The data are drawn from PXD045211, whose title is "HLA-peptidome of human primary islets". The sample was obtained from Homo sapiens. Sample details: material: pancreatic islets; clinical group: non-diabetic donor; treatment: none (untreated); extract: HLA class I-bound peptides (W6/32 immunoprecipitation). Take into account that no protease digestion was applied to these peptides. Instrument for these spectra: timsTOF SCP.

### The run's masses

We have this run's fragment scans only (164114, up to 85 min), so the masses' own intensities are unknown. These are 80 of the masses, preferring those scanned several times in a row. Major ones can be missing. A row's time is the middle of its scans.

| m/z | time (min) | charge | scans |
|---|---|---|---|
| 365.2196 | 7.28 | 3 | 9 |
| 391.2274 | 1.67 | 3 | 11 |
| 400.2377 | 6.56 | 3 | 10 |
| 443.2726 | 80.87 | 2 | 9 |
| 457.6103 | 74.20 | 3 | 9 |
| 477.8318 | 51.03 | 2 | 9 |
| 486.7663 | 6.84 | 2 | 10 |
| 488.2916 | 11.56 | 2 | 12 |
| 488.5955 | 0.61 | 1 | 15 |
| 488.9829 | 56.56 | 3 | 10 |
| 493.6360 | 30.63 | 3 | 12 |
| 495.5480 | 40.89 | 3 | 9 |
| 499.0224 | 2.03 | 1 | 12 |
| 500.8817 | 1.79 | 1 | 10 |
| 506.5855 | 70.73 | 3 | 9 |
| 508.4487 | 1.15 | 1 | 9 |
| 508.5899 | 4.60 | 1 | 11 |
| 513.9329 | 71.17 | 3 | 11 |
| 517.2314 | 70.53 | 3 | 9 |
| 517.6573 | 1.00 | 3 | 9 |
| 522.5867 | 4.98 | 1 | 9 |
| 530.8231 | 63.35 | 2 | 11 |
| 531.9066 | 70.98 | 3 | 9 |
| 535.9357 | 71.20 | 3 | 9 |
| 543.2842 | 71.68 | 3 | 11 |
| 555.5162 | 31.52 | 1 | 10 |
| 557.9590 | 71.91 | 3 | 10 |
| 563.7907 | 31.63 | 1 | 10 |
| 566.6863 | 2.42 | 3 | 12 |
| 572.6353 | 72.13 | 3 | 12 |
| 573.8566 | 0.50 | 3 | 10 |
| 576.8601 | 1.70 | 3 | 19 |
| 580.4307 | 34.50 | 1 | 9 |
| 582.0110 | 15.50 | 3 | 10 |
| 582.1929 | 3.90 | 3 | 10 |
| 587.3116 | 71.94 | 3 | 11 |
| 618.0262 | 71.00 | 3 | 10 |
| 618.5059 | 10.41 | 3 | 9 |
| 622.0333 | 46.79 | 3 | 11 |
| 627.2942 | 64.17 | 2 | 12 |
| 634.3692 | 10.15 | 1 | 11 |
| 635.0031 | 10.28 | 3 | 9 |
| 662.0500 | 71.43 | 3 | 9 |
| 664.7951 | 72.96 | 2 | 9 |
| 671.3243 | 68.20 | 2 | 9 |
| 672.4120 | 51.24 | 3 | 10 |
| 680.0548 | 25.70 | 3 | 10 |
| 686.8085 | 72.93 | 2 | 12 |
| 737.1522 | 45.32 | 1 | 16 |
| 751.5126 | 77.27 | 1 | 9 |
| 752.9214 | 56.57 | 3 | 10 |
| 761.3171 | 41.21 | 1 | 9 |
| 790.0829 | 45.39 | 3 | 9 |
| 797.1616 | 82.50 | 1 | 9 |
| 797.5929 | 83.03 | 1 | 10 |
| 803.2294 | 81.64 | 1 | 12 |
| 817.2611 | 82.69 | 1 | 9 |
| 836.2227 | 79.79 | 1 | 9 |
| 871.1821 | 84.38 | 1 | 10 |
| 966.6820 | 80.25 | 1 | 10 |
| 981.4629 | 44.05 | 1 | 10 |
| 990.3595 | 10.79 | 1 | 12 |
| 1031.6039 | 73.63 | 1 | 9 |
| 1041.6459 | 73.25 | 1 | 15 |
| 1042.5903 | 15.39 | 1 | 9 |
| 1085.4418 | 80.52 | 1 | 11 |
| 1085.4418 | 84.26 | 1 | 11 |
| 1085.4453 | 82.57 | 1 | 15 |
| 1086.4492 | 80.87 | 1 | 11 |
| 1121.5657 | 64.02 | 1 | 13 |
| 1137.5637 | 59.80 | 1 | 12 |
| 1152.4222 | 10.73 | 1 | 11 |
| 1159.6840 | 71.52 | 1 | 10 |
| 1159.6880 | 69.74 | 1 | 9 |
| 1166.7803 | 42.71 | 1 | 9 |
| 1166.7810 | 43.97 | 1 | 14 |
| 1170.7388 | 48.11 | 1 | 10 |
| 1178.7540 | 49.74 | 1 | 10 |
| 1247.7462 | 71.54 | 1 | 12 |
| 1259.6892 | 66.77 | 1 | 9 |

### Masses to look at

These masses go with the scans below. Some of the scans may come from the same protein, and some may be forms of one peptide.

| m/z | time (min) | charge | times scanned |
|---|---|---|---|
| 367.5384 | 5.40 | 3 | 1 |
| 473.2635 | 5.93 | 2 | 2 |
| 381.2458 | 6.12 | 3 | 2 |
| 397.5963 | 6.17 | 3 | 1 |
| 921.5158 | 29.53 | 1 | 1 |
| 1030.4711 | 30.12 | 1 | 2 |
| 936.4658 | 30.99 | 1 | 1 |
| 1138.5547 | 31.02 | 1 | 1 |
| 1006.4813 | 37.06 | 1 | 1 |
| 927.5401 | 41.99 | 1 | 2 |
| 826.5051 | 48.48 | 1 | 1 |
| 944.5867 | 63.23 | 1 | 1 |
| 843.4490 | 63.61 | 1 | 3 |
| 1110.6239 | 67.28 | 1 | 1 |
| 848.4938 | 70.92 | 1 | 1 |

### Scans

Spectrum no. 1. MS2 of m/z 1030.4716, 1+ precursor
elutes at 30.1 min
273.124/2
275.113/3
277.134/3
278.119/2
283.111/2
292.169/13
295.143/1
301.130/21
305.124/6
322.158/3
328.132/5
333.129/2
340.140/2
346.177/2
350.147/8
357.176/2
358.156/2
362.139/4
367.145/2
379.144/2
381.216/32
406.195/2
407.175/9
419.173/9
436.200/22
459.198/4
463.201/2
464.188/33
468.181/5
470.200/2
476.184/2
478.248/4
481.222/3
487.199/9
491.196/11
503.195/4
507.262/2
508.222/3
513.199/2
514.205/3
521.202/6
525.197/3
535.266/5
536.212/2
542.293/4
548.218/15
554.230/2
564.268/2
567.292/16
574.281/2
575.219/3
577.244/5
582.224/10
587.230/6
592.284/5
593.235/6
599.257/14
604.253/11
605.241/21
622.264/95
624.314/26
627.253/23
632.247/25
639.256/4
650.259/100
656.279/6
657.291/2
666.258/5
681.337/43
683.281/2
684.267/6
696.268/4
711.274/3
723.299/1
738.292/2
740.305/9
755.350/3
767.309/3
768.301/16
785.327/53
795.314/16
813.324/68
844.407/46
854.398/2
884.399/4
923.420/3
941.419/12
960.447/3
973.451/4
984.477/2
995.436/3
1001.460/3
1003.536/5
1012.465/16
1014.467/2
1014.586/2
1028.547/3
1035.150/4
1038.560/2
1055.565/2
Fragment annotation:
381.22: y3 +YKA
567.29: y4 +W
624.31: y5 +G
681.34: y6 +G
844.41: y7 +Y
973.45: y8 +E
350.15: b3 +GEY
464.19: b5 +GG
650.26: b6 +W
813.32: b7 +Y
941.42: b8 +K
632.25: b6-H2O
795.31: b7-H2O
923.42: b8-H2O
622.26: a6
785.33: a7
1012.47: p-H2O
278.12: int YGG
292.17: int YK
301.13: int GGW
407.18: int GWY
478.25: int WYK
535.27: int GWYK
Hits:
1. GEYGGWYKA (confidence 99%)

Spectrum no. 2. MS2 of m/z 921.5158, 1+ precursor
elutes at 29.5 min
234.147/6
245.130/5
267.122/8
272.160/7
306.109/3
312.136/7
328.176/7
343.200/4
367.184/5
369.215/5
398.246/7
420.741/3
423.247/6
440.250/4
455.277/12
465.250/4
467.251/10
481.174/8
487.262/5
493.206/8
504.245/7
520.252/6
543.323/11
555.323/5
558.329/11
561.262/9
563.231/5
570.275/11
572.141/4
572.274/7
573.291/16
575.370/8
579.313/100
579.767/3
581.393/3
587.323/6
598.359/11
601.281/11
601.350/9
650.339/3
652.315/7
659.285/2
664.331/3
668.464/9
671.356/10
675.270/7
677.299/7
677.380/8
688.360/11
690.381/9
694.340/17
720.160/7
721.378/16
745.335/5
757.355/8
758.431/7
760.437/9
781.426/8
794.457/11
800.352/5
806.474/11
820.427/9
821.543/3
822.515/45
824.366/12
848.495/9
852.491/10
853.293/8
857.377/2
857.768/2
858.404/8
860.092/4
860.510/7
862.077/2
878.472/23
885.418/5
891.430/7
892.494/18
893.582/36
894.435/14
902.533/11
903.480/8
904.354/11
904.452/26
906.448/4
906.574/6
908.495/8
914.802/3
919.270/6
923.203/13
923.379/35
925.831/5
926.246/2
Fragment annotation:
234.15: y2 +SK
579.31: y5 +PFT
650.34: y6 +A
721.38: y7 +A
272.16: b3 +SIA
343.20: b4 +A
440.25: b5 +P
587.32: b6 +F
688.36: b7 +T
465.25: y4-NH3
903.48: p-H2O
904.45: p-NH3
Hits:
1. SIAAPFTSK (confidence 99%)

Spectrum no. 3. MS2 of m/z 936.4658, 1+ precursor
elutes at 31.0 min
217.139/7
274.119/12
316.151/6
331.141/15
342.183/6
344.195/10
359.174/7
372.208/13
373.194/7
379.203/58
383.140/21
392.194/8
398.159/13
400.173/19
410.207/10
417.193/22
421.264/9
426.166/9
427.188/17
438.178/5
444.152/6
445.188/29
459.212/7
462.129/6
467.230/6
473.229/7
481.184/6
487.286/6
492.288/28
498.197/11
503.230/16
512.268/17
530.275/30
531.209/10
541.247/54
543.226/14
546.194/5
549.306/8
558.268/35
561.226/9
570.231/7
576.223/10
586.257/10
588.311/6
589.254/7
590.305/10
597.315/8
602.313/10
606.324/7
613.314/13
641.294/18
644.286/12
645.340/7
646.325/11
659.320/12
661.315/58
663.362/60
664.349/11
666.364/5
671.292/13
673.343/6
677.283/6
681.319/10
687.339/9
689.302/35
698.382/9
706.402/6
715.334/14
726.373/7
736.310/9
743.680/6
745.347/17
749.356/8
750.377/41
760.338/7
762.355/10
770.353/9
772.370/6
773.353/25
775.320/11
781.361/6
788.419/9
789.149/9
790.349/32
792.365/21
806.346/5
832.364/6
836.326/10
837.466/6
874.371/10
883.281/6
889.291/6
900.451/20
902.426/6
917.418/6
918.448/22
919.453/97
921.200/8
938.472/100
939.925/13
Fragment annotation:
379.20: y3 +MTK
492.29: y4 +I
606.32: y5 +N
663.36: y6 +G
750.38: y7 +S
274.12: b2 +WS
331.14: b3 +G
445.19: b4 +N
558.27: b5 +I
689.30: b6 +M
790.35: b7 +T
588.31: y5-H2O
645.34: y6-H2O
646.33: y6-NH3
427.19: b4-H2O
541.25: b5-NH3
671.29: b6-H2O
772.37: b7-H2O
773.35: b7-NH3
417.19: a4
530.28: a5
661.32: a6
762.36: a7
918.45: p-H2O
919.45: p-NH3
359.17: int NIM
Hits:
1. WSGNIMTK (confidence 99%)

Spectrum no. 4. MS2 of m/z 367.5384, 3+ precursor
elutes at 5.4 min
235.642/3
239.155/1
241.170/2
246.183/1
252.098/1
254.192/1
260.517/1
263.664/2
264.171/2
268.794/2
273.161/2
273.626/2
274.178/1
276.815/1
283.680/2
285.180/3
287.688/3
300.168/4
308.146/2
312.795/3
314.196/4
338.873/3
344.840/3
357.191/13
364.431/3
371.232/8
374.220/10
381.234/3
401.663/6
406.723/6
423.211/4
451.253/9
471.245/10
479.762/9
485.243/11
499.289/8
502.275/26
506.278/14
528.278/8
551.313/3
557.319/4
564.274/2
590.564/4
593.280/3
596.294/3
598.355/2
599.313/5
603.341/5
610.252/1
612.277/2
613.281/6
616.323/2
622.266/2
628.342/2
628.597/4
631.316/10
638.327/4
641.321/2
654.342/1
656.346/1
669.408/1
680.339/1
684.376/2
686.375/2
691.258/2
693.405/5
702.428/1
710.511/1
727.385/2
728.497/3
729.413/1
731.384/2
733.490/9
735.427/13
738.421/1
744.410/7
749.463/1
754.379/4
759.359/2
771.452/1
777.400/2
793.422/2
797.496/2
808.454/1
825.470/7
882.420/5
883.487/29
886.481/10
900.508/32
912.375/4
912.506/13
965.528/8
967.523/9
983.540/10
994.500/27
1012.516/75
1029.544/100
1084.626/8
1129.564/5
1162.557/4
Fragment annotation:
374.22: y3 +RQA
502.28: y4 +Q
631.32: y5 +E
744.41: y6 +L
900.51: y7 +R
1029.54: y8 +E
357.19: b3 +AER
235.64: b4++ +L
599.31: b5 +E
300.17: b5++
727.39: b6 +Q
883.49: b7 +R
506.28: b8++ +Q
485.24: y4-NH3
1012.52: y8-NH3
994.50: b8-NH3
528.28: int ERLE
Hits:
1. AERLEQRQA (confidence 95%)

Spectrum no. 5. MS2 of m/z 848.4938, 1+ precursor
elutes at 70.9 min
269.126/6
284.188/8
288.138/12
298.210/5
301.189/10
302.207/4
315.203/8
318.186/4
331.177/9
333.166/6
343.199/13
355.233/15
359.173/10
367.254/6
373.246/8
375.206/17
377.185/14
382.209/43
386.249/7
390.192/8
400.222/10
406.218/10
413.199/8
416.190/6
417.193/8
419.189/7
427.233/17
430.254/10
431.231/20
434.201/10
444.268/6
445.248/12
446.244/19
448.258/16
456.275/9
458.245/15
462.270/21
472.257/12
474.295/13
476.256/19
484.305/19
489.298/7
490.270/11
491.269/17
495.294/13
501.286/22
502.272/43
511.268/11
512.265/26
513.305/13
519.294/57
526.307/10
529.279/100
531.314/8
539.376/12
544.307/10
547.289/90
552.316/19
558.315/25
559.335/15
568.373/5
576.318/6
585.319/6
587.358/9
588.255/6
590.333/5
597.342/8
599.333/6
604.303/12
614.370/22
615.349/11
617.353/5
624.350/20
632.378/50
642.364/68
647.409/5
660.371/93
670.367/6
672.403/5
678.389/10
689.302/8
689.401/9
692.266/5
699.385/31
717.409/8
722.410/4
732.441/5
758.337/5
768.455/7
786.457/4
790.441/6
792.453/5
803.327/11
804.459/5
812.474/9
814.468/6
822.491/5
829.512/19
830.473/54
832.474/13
Fragment annotation:
302.21: y3 +LGL
373.25: y4 +A
474.30: y5 +T
531.31: y6 +G
678.39: y7 +F
318.19: b3 +GLF
375.21: b4 +G
476.26: b5 +T
547.29: b6 +A
660.37: b7 +L
717.41: b8 +G
355.23: y4-H2O
456.28: y5-H2O
513.31: y6-H2O
458.25: b5-H2O
529.28: b6-H2O
642.36: b7-H2O
699.39: b8-H2O
448.26: a5
519.29: a6
632.38: a7
689.40: a8
830.47: p-H2O
343.20: int GTAL
377.19: int FGTA
Hits:
1. GLFGTALGL (confidence 99%)

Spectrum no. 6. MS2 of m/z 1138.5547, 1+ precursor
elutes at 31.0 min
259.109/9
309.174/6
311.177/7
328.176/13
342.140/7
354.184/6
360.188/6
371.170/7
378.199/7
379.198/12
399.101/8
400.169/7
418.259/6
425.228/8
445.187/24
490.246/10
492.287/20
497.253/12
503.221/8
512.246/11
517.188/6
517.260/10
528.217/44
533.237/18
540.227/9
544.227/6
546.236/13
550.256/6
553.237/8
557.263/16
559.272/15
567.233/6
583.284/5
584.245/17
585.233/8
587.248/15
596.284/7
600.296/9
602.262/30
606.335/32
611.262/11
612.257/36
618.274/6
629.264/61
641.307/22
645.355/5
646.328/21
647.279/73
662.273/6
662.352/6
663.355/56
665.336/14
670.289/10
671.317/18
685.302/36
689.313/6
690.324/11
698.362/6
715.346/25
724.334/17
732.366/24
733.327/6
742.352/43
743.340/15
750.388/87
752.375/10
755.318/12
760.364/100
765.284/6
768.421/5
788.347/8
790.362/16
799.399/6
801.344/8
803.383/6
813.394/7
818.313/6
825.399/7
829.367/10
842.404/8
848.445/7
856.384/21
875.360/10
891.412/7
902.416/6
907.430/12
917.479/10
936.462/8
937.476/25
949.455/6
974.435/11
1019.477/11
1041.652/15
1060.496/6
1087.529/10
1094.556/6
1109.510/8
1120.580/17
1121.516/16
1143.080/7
Compared with scan 3, the neutral mass is about 202.09 Da heavier. Recurring here: that scan's y3, y4, y5, y6 and y7. Moved by the same mass: scan 3's b3 to 533.24 (b5 here), b4 to 647.28 (b6 here), b5 to 760.36 (b7 here).
Fragment annotation:
379.20: y3 +MTK
492.29: y4 +I
606.34: y5 +N
663.36: y6 +G
750.39: y7 +S
936.46: y8 +W
533.24: b5
647.28: b6 +N
760.36: b7 +I
891.41: b8 +M
645.36: y6-H2O
646.33: y6-NH3
732.37: y7-H2O
629.26: b6-H2O
742.35: b7-H2O
743.34: b7-NH3
974.44: b9-H2O
1121.52: p-NH3
259.11: int SGN
445.19: int WSGN
Hits:
1. TTWSGNIMTK (confidence 99%)

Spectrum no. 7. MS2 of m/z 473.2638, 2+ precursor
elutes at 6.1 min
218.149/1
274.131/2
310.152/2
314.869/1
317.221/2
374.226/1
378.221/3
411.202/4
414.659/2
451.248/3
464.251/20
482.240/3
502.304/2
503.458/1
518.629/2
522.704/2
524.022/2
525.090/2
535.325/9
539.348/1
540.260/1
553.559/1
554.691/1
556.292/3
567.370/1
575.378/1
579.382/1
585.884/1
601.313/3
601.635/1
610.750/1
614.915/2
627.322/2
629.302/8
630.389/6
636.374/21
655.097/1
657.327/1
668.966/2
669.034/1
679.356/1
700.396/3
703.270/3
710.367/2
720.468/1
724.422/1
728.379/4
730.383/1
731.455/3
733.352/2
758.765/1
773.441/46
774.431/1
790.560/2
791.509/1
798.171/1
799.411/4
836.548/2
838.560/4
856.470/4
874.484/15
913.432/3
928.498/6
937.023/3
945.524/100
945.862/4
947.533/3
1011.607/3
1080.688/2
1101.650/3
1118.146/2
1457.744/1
Fragment annotation:
218.15: y2 +AK
317.22: y3 +V
535.33: y5 +AF
636.37: y6 +T
773.44: y7 +H
874.48: y8 +T
310.15: b3 +ATH
411.20: b4 +T
482.24: b5 +A
629.30: b6 +F
728.38: b7 +V
799.41: b8 +A
378.22: y7-H2O++
856.47: y8-H2O
710.37: b7-H2O
601.31: a6
464.25: p-H2O++
945.52: p
774.43: y7 iso1
Hits:
1. ATHTAFVAK (confidence 99%)

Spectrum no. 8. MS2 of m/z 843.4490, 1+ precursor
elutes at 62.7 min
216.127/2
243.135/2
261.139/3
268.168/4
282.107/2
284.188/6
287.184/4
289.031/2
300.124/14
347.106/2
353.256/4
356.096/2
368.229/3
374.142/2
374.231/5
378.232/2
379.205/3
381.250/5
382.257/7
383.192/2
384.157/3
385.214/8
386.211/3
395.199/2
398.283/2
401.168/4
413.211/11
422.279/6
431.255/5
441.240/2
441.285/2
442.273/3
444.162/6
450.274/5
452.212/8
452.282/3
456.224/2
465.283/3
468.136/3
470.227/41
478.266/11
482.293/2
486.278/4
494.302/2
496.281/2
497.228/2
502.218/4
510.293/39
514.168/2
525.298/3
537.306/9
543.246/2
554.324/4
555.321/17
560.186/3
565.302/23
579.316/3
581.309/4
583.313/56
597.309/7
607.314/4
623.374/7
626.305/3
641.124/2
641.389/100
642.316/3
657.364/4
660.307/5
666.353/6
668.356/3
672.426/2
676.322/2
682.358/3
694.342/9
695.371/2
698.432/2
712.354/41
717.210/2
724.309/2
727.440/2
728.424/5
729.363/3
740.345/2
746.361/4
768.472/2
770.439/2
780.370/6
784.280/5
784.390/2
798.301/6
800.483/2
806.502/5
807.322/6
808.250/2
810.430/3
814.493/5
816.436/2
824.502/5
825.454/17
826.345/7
Fragment annotation:
374.23: y3 +LEI
431.26: y4 +G
641.39: y6 +PL
728.42: y7 +S
300.12: b3 +DSP
413.21: b4 +L
470.23: b5 +G
583.31: b6 +L
712.35: b7 +E
243.14: y2-H2O
623.37: y6-H2O
395.20: b4-H2O
452.21: b5-H2O
565.30: b6-H2O
694.34: b7-H2O
385.21: a4
555.32: a6
825.45: p-H2O
268.17: int PLG
381.25: int PLGL
510.29: int PLGLE
386.21: a4 iso1
Hits:
1. DSPLGLEI (confidence 99%)

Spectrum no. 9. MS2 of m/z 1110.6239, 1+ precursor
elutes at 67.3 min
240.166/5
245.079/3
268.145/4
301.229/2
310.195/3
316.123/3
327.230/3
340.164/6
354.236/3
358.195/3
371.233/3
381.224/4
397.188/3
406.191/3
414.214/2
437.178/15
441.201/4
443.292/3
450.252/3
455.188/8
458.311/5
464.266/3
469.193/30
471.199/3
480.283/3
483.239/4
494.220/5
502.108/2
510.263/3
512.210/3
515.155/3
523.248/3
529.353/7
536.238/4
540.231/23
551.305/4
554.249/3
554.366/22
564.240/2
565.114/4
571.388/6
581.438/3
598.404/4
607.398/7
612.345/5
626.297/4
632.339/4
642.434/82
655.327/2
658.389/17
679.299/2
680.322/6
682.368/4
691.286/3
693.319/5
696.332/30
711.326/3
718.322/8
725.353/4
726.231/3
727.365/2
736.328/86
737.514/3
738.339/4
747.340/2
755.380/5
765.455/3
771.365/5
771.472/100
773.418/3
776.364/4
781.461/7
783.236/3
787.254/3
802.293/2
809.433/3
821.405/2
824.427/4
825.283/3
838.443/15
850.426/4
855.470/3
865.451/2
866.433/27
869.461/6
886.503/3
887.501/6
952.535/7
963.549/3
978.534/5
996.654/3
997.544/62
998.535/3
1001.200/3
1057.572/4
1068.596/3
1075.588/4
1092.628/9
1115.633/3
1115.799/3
Fragment annotation:
571.39: y5
642.43: y6 +A
771.47: y7 +E
886.50: y8 +D
469.19: b4
540.23: b5 +A
696.33: b6 +R
866.43: b8 +GL
554.37: y5-NH3
869.46: y8-NH3
679.30: b6-NH3
736.33: b7-NH3
441.20: a4
838.44: a8
245.08: int DE
414.21: int EARG
Hits:
1. [Gln->pyro-Glu]-QLDEARGLLL (confidence 99%)

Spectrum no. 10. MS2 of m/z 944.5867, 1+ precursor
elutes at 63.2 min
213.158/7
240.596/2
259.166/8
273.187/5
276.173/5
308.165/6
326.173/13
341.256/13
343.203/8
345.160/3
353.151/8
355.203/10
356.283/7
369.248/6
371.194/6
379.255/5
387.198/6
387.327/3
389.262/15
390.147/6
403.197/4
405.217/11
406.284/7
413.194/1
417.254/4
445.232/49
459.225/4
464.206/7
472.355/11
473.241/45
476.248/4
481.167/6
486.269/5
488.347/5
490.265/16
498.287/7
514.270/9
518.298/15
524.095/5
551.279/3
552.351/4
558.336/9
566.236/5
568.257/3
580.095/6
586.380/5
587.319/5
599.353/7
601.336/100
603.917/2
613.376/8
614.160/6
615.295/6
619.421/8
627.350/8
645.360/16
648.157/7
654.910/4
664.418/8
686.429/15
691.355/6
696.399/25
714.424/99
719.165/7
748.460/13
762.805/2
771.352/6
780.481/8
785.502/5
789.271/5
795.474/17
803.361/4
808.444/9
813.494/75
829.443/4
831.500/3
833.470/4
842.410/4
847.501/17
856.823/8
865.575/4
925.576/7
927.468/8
Fragment annotation:
472.36: y4
619.42: y5 +F
748.46: y6 +E
326.17: b3 +PVE
473.24: b4 +F
601.34: b5 +K
714.42: b6 +L
813.49: b7 +V
213.16: y2-H2O
795.47: b7-H2O
686.43: a6
785.50: a7
276.17: int FK
341.26: int KLV
389.26: int FKL
405.22: int EFK
518.30: int EFKL
Hits:
1. PVEFKLVI (confidence 99%)

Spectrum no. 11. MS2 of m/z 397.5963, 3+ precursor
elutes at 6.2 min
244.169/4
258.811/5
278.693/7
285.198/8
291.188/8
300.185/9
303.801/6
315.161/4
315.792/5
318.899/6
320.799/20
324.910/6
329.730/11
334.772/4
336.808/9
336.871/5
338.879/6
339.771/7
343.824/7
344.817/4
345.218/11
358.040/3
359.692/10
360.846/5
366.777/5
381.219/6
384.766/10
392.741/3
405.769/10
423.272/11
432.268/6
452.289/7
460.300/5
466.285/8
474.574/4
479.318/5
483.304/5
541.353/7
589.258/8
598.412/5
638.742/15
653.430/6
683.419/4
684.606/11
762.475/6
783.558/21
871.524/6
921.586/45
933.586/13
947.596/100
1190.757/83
Fragment annotation: none made
Hits: none found

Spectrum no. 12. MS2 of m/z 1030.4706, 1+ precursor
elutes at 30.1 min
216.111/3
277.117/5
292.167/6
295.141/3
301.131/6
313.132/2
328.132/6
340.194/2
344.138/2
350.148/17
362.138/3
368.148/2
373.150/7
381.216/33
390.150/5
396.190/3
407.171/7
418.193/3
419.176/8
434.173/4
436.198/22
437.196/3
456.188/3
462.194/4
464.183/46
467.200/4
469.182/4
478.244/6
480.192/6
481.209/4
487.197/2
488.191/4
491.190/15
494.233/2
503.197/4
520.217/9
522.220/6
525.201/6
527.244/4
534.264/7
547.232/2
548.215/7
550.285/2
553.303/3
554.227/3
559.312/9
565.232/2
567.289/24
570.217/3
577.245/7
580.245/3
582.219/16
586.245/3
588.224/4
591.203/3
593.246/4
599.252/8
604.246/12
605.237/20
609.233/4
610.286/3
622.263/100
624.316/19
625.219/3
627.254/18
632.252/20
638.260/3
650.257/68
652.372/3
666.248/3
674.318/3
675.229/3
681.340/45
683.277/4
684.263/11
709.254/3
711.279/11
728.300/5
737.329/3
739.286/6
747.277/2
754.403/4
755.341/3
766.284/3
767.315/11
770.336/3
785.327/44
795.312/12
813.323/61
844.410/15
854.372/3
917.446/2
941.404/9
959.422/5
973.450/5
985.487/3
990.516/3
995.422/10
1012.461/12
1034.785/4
The same precursor as scan 1 and at about the same time. Recurring here: scan 1's b7, b8, y3, y4, y5, y6, y7 and y8.
Fragment annotation:
381.22: y3 +YKA
567.29: y4 +W
624.32: y5 +G
681.34: y6 +G
844.41: y7 +Y
973.45: y8 +E
350.15: b3 +GEY
407.17: b4 +G
464.18: b5 +G
650.26: b6 +W
813.32: b7 +Y
941.40: b8 +K
550.29: y4-NH3
632.25: b6-H2O
795.31: b7-H2O
622.26: a6
785.33: a7
1012.46: p-H2O
292.17: int YK
301.13: int GGW
478.24: int WYK
Hits:
1. GEYGGWYKA (confidence 99%)

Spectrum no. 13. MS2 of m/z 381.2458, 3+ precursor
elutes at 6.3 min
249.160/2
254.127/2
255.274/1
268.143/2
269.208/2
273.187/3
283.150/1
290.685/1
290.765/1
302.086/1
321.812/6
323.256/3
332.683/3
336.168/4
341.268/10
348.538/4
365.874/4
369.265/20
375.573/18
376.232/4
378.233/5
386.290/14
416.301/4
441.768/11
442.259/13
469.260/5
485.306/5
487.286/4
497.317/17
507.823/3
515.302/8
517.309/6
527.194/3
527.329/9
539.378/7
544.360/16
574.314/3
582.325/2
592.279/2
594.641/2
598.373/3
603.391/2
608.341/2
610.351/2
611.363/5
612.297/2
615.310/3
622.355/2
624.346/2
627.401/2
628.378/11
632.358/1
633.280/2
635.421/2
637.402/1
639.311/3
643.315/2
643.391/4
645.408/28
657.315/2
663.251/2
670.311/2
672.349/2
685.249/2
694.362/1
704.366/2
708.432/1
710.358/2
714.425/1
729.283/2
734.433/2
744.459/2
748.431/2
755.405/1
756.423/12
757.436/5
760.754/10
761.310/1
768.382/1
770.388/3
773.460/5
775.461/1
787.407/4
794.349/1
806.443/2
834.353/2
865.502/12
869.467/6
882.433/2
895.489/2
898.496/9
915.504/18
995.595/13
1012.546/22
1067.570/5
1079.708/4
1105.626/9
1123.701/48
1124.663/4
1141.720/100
Fragment annotation:
416.30: y3 +RLK
544.36: y4 +Q
645.41: y5 +T
773.46: y6 +Q
369.27: b3 +RLV
497.32: b4 +Q
249.16: b4++
598.37: b5 +T
441.77: b7++ +QR
995.60: b8 +L
527.33: y4-NH3
627.40: y5-H2O
628.38: y5-NH3
756.42: y6-NH3
378.23: y6-H2O++
290.69: b5-H2O++
708.43: b6-H2O
865.50: b7-NH3
341.27: a3
375.57: p-NH3+++
1141.72: p
757.44: y6-NH3 iso1
Hits:
1. RLVQTQRLK (confidence 99%)

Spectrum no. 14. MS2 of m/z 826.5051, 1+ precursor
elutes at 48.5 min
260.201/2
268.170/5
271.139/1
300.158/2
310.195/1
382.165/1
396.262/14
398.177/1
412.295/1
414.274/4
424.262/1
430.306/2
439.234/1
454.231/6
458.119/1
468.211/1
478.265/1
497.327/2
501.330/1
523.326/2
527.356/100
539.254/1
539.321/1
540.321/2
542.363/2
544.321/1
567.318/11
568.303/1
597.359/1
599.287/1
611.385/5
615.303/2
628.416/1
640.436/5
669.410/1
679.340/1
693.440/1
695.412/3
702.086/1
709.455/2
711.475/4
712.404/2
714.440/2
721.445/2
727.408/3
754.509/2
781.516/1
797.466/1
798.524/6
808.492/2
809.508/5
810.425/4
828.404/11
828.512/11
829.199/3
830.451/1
Fragment annotation:
260.20: y2 +KI
430.31: y4 +GL
527.36: y5 +P
640.44: y6 +I
711.48: y7 +A
300.16: b3 +DAI
454.23: b5 +PG
567.32: b6 +L
695.41: b7 +K
412.30: y4-H2O
539.32: a6
808.49: p-H2O
268.17: int IPG
396.26: int PGLK
Hits:
1. DAIPGLKI (confidence 99%)

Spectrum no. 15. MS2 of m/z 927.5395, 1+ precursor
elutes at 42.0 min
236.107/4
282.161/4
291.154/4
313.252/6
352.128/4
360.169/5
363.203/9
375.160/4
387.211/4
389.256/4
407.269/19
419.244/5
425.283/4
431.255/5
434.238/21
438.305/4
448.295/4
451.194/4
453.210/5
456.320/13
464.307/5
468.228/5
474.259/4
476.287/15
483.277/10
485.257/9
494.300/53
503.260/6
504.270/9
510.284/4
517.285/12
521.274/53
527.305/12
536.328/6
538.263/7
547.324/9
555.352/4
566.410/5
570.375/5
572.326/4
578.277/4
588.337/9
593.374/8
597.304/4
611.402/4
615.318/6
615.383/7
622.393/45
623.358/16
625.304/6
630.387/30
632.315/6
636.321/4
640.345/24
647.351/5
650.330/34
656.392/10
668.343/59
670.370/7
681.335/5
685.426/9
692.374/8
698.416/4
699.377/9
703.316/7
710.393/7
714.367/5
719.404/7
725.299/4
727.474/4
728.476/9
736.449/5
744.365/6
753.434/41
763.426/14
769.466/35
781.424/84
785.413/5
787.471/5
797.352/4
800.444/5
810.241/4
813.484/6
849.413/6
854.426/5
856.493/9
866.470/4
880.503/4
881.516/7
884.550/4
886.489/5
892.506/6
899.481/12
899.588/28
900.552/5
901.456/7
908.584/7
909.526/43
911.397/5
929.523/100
Fragment annotation:
407.27: y3 +FLK
494.30: y4 +S
622.39: y5 +K
769.47: y6 +F
856.49: y7 +S
434.24: b4
521.27: b5 +S
668.34: b6 +F
781.42: b7 +L
389.26: y3-H2O
476.29: y4-H2O
503.26: b5-H2O
650.33: b6-H2O
763.43: b7-H2O
640.35: a6
753.43: a7
909.53: p-H2O
363.20: int SFK
Hits:
1. ASFKSFLK (confidence 99%)

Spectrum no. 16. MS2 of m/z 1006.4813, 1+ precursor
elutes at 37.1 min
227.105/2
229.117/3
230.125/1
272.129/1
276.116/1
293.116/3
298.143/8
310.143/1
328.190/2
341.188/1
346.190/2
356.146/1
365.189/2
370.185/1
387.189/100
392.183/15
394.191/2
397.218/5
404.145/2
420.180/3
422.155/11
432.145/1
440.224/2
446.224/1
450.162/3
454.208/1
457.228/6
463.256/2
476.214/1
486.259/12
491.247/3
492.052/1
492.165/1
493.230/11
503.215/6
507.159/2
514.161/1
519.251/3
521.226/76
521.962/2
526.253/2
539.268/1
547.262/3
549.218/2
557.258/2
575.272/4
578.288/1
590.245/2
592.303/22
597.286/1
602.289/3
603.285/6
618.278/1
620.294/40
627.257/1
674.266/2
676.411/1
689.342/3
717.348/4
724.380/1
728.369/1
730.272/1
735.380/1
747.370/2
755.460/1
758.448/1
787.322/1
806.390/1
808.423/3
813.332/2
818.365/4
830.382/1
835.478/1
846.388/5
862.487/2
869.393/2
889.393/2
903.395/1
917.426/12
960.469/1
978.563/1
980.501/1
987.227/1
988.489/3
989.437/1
Fragment annotation:
387.19: y4
486.26: y5 +V
229.12: b2 +VE
392.18: b3 +Y
521.23: b4 +E
620.29: b5 +V
717.35: b6 +P
846.39: b7 +E
917.43: b8 +A
272.13: y3-H2O
597.29: y6-H2O
889.39: y8-H2O
503.22: b4-H2O
602.29: b5-H2O
493.23: a4
592.30: a5
227.11: int PE
293.12: int EY
298.14: int PEA
404.15: int EYE-H2O
422.16: int EYE
Hits:
1. VEYEVPEAA (confidence 99%)

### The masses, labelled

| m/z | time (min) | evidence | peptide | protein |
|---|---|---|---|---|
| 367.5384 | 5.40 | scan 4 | AERLEQRQA | RNF40 |
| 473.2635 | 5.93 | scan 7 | ATHTAFVAK | TMPO |
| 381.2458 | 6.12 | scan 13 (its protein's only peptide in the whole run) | RLVQTQRLK | ATP6V1E1 (or a close relative) (rests on one peptide) |
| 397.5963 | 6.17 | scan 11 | not assigned | - |
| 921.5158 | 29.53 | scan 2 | SIAAPFTSK | ATP13A1 |
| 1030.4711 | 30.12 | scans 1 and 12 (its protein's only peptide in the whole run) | GEYGGWYKA | KLC1 (rests on one peptide) |
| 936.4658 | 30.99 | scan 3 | WSGNIMTK | ERV3-1 |
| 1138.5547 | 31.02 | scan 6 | TTWSGNIMTK | ERV3-1 |
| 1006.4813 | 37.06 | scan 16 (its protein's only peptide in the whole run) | VEYEVPEAA | PUF60 (rests on one peptide) |
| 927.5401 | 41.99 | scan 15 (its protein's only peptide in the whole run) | ASFKSFLK | RGS5 (rests on one peptide) |
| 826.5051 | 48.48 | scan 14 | DAIPGLKI | TBC1D15 |
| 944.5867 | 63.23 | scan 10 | PVEFKLVI | ATP13A1 |
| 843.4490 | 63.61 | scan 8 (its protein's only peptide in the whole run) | DSPLGLEI | CNKSR1 (rests on one peptide) |
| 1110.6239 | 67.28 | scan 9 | [Gln->pyro-Glu]-QLDEARGLLL | RNF40 |
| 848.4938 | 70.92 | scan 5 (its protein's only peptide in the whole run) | GLFGTALGL | SLC35A2 (rests on one peptide) |

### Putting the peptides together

- Scans 2 and 10: 2 peptides of Endoplasmic reticulum transmembrane helix translocase (ATP13A1, Q9HD20). These scans cover residues 955-963 and 1166-1173 of its 1204 residues.
- Scans 3 and 6: 2 peptides of Endogenous retrovirus group 3 member 1 Env polyprotein (ERV3-1, Q14264). These scans cover residues 34-43 of its 604 residues.
- Scans 4 and 9: 2 peptides of E3 ubiquitin-protein ligase BRE1B (RNF40, O75150). These scans cover residues 60-68 and 408-417 of its 1001 residues.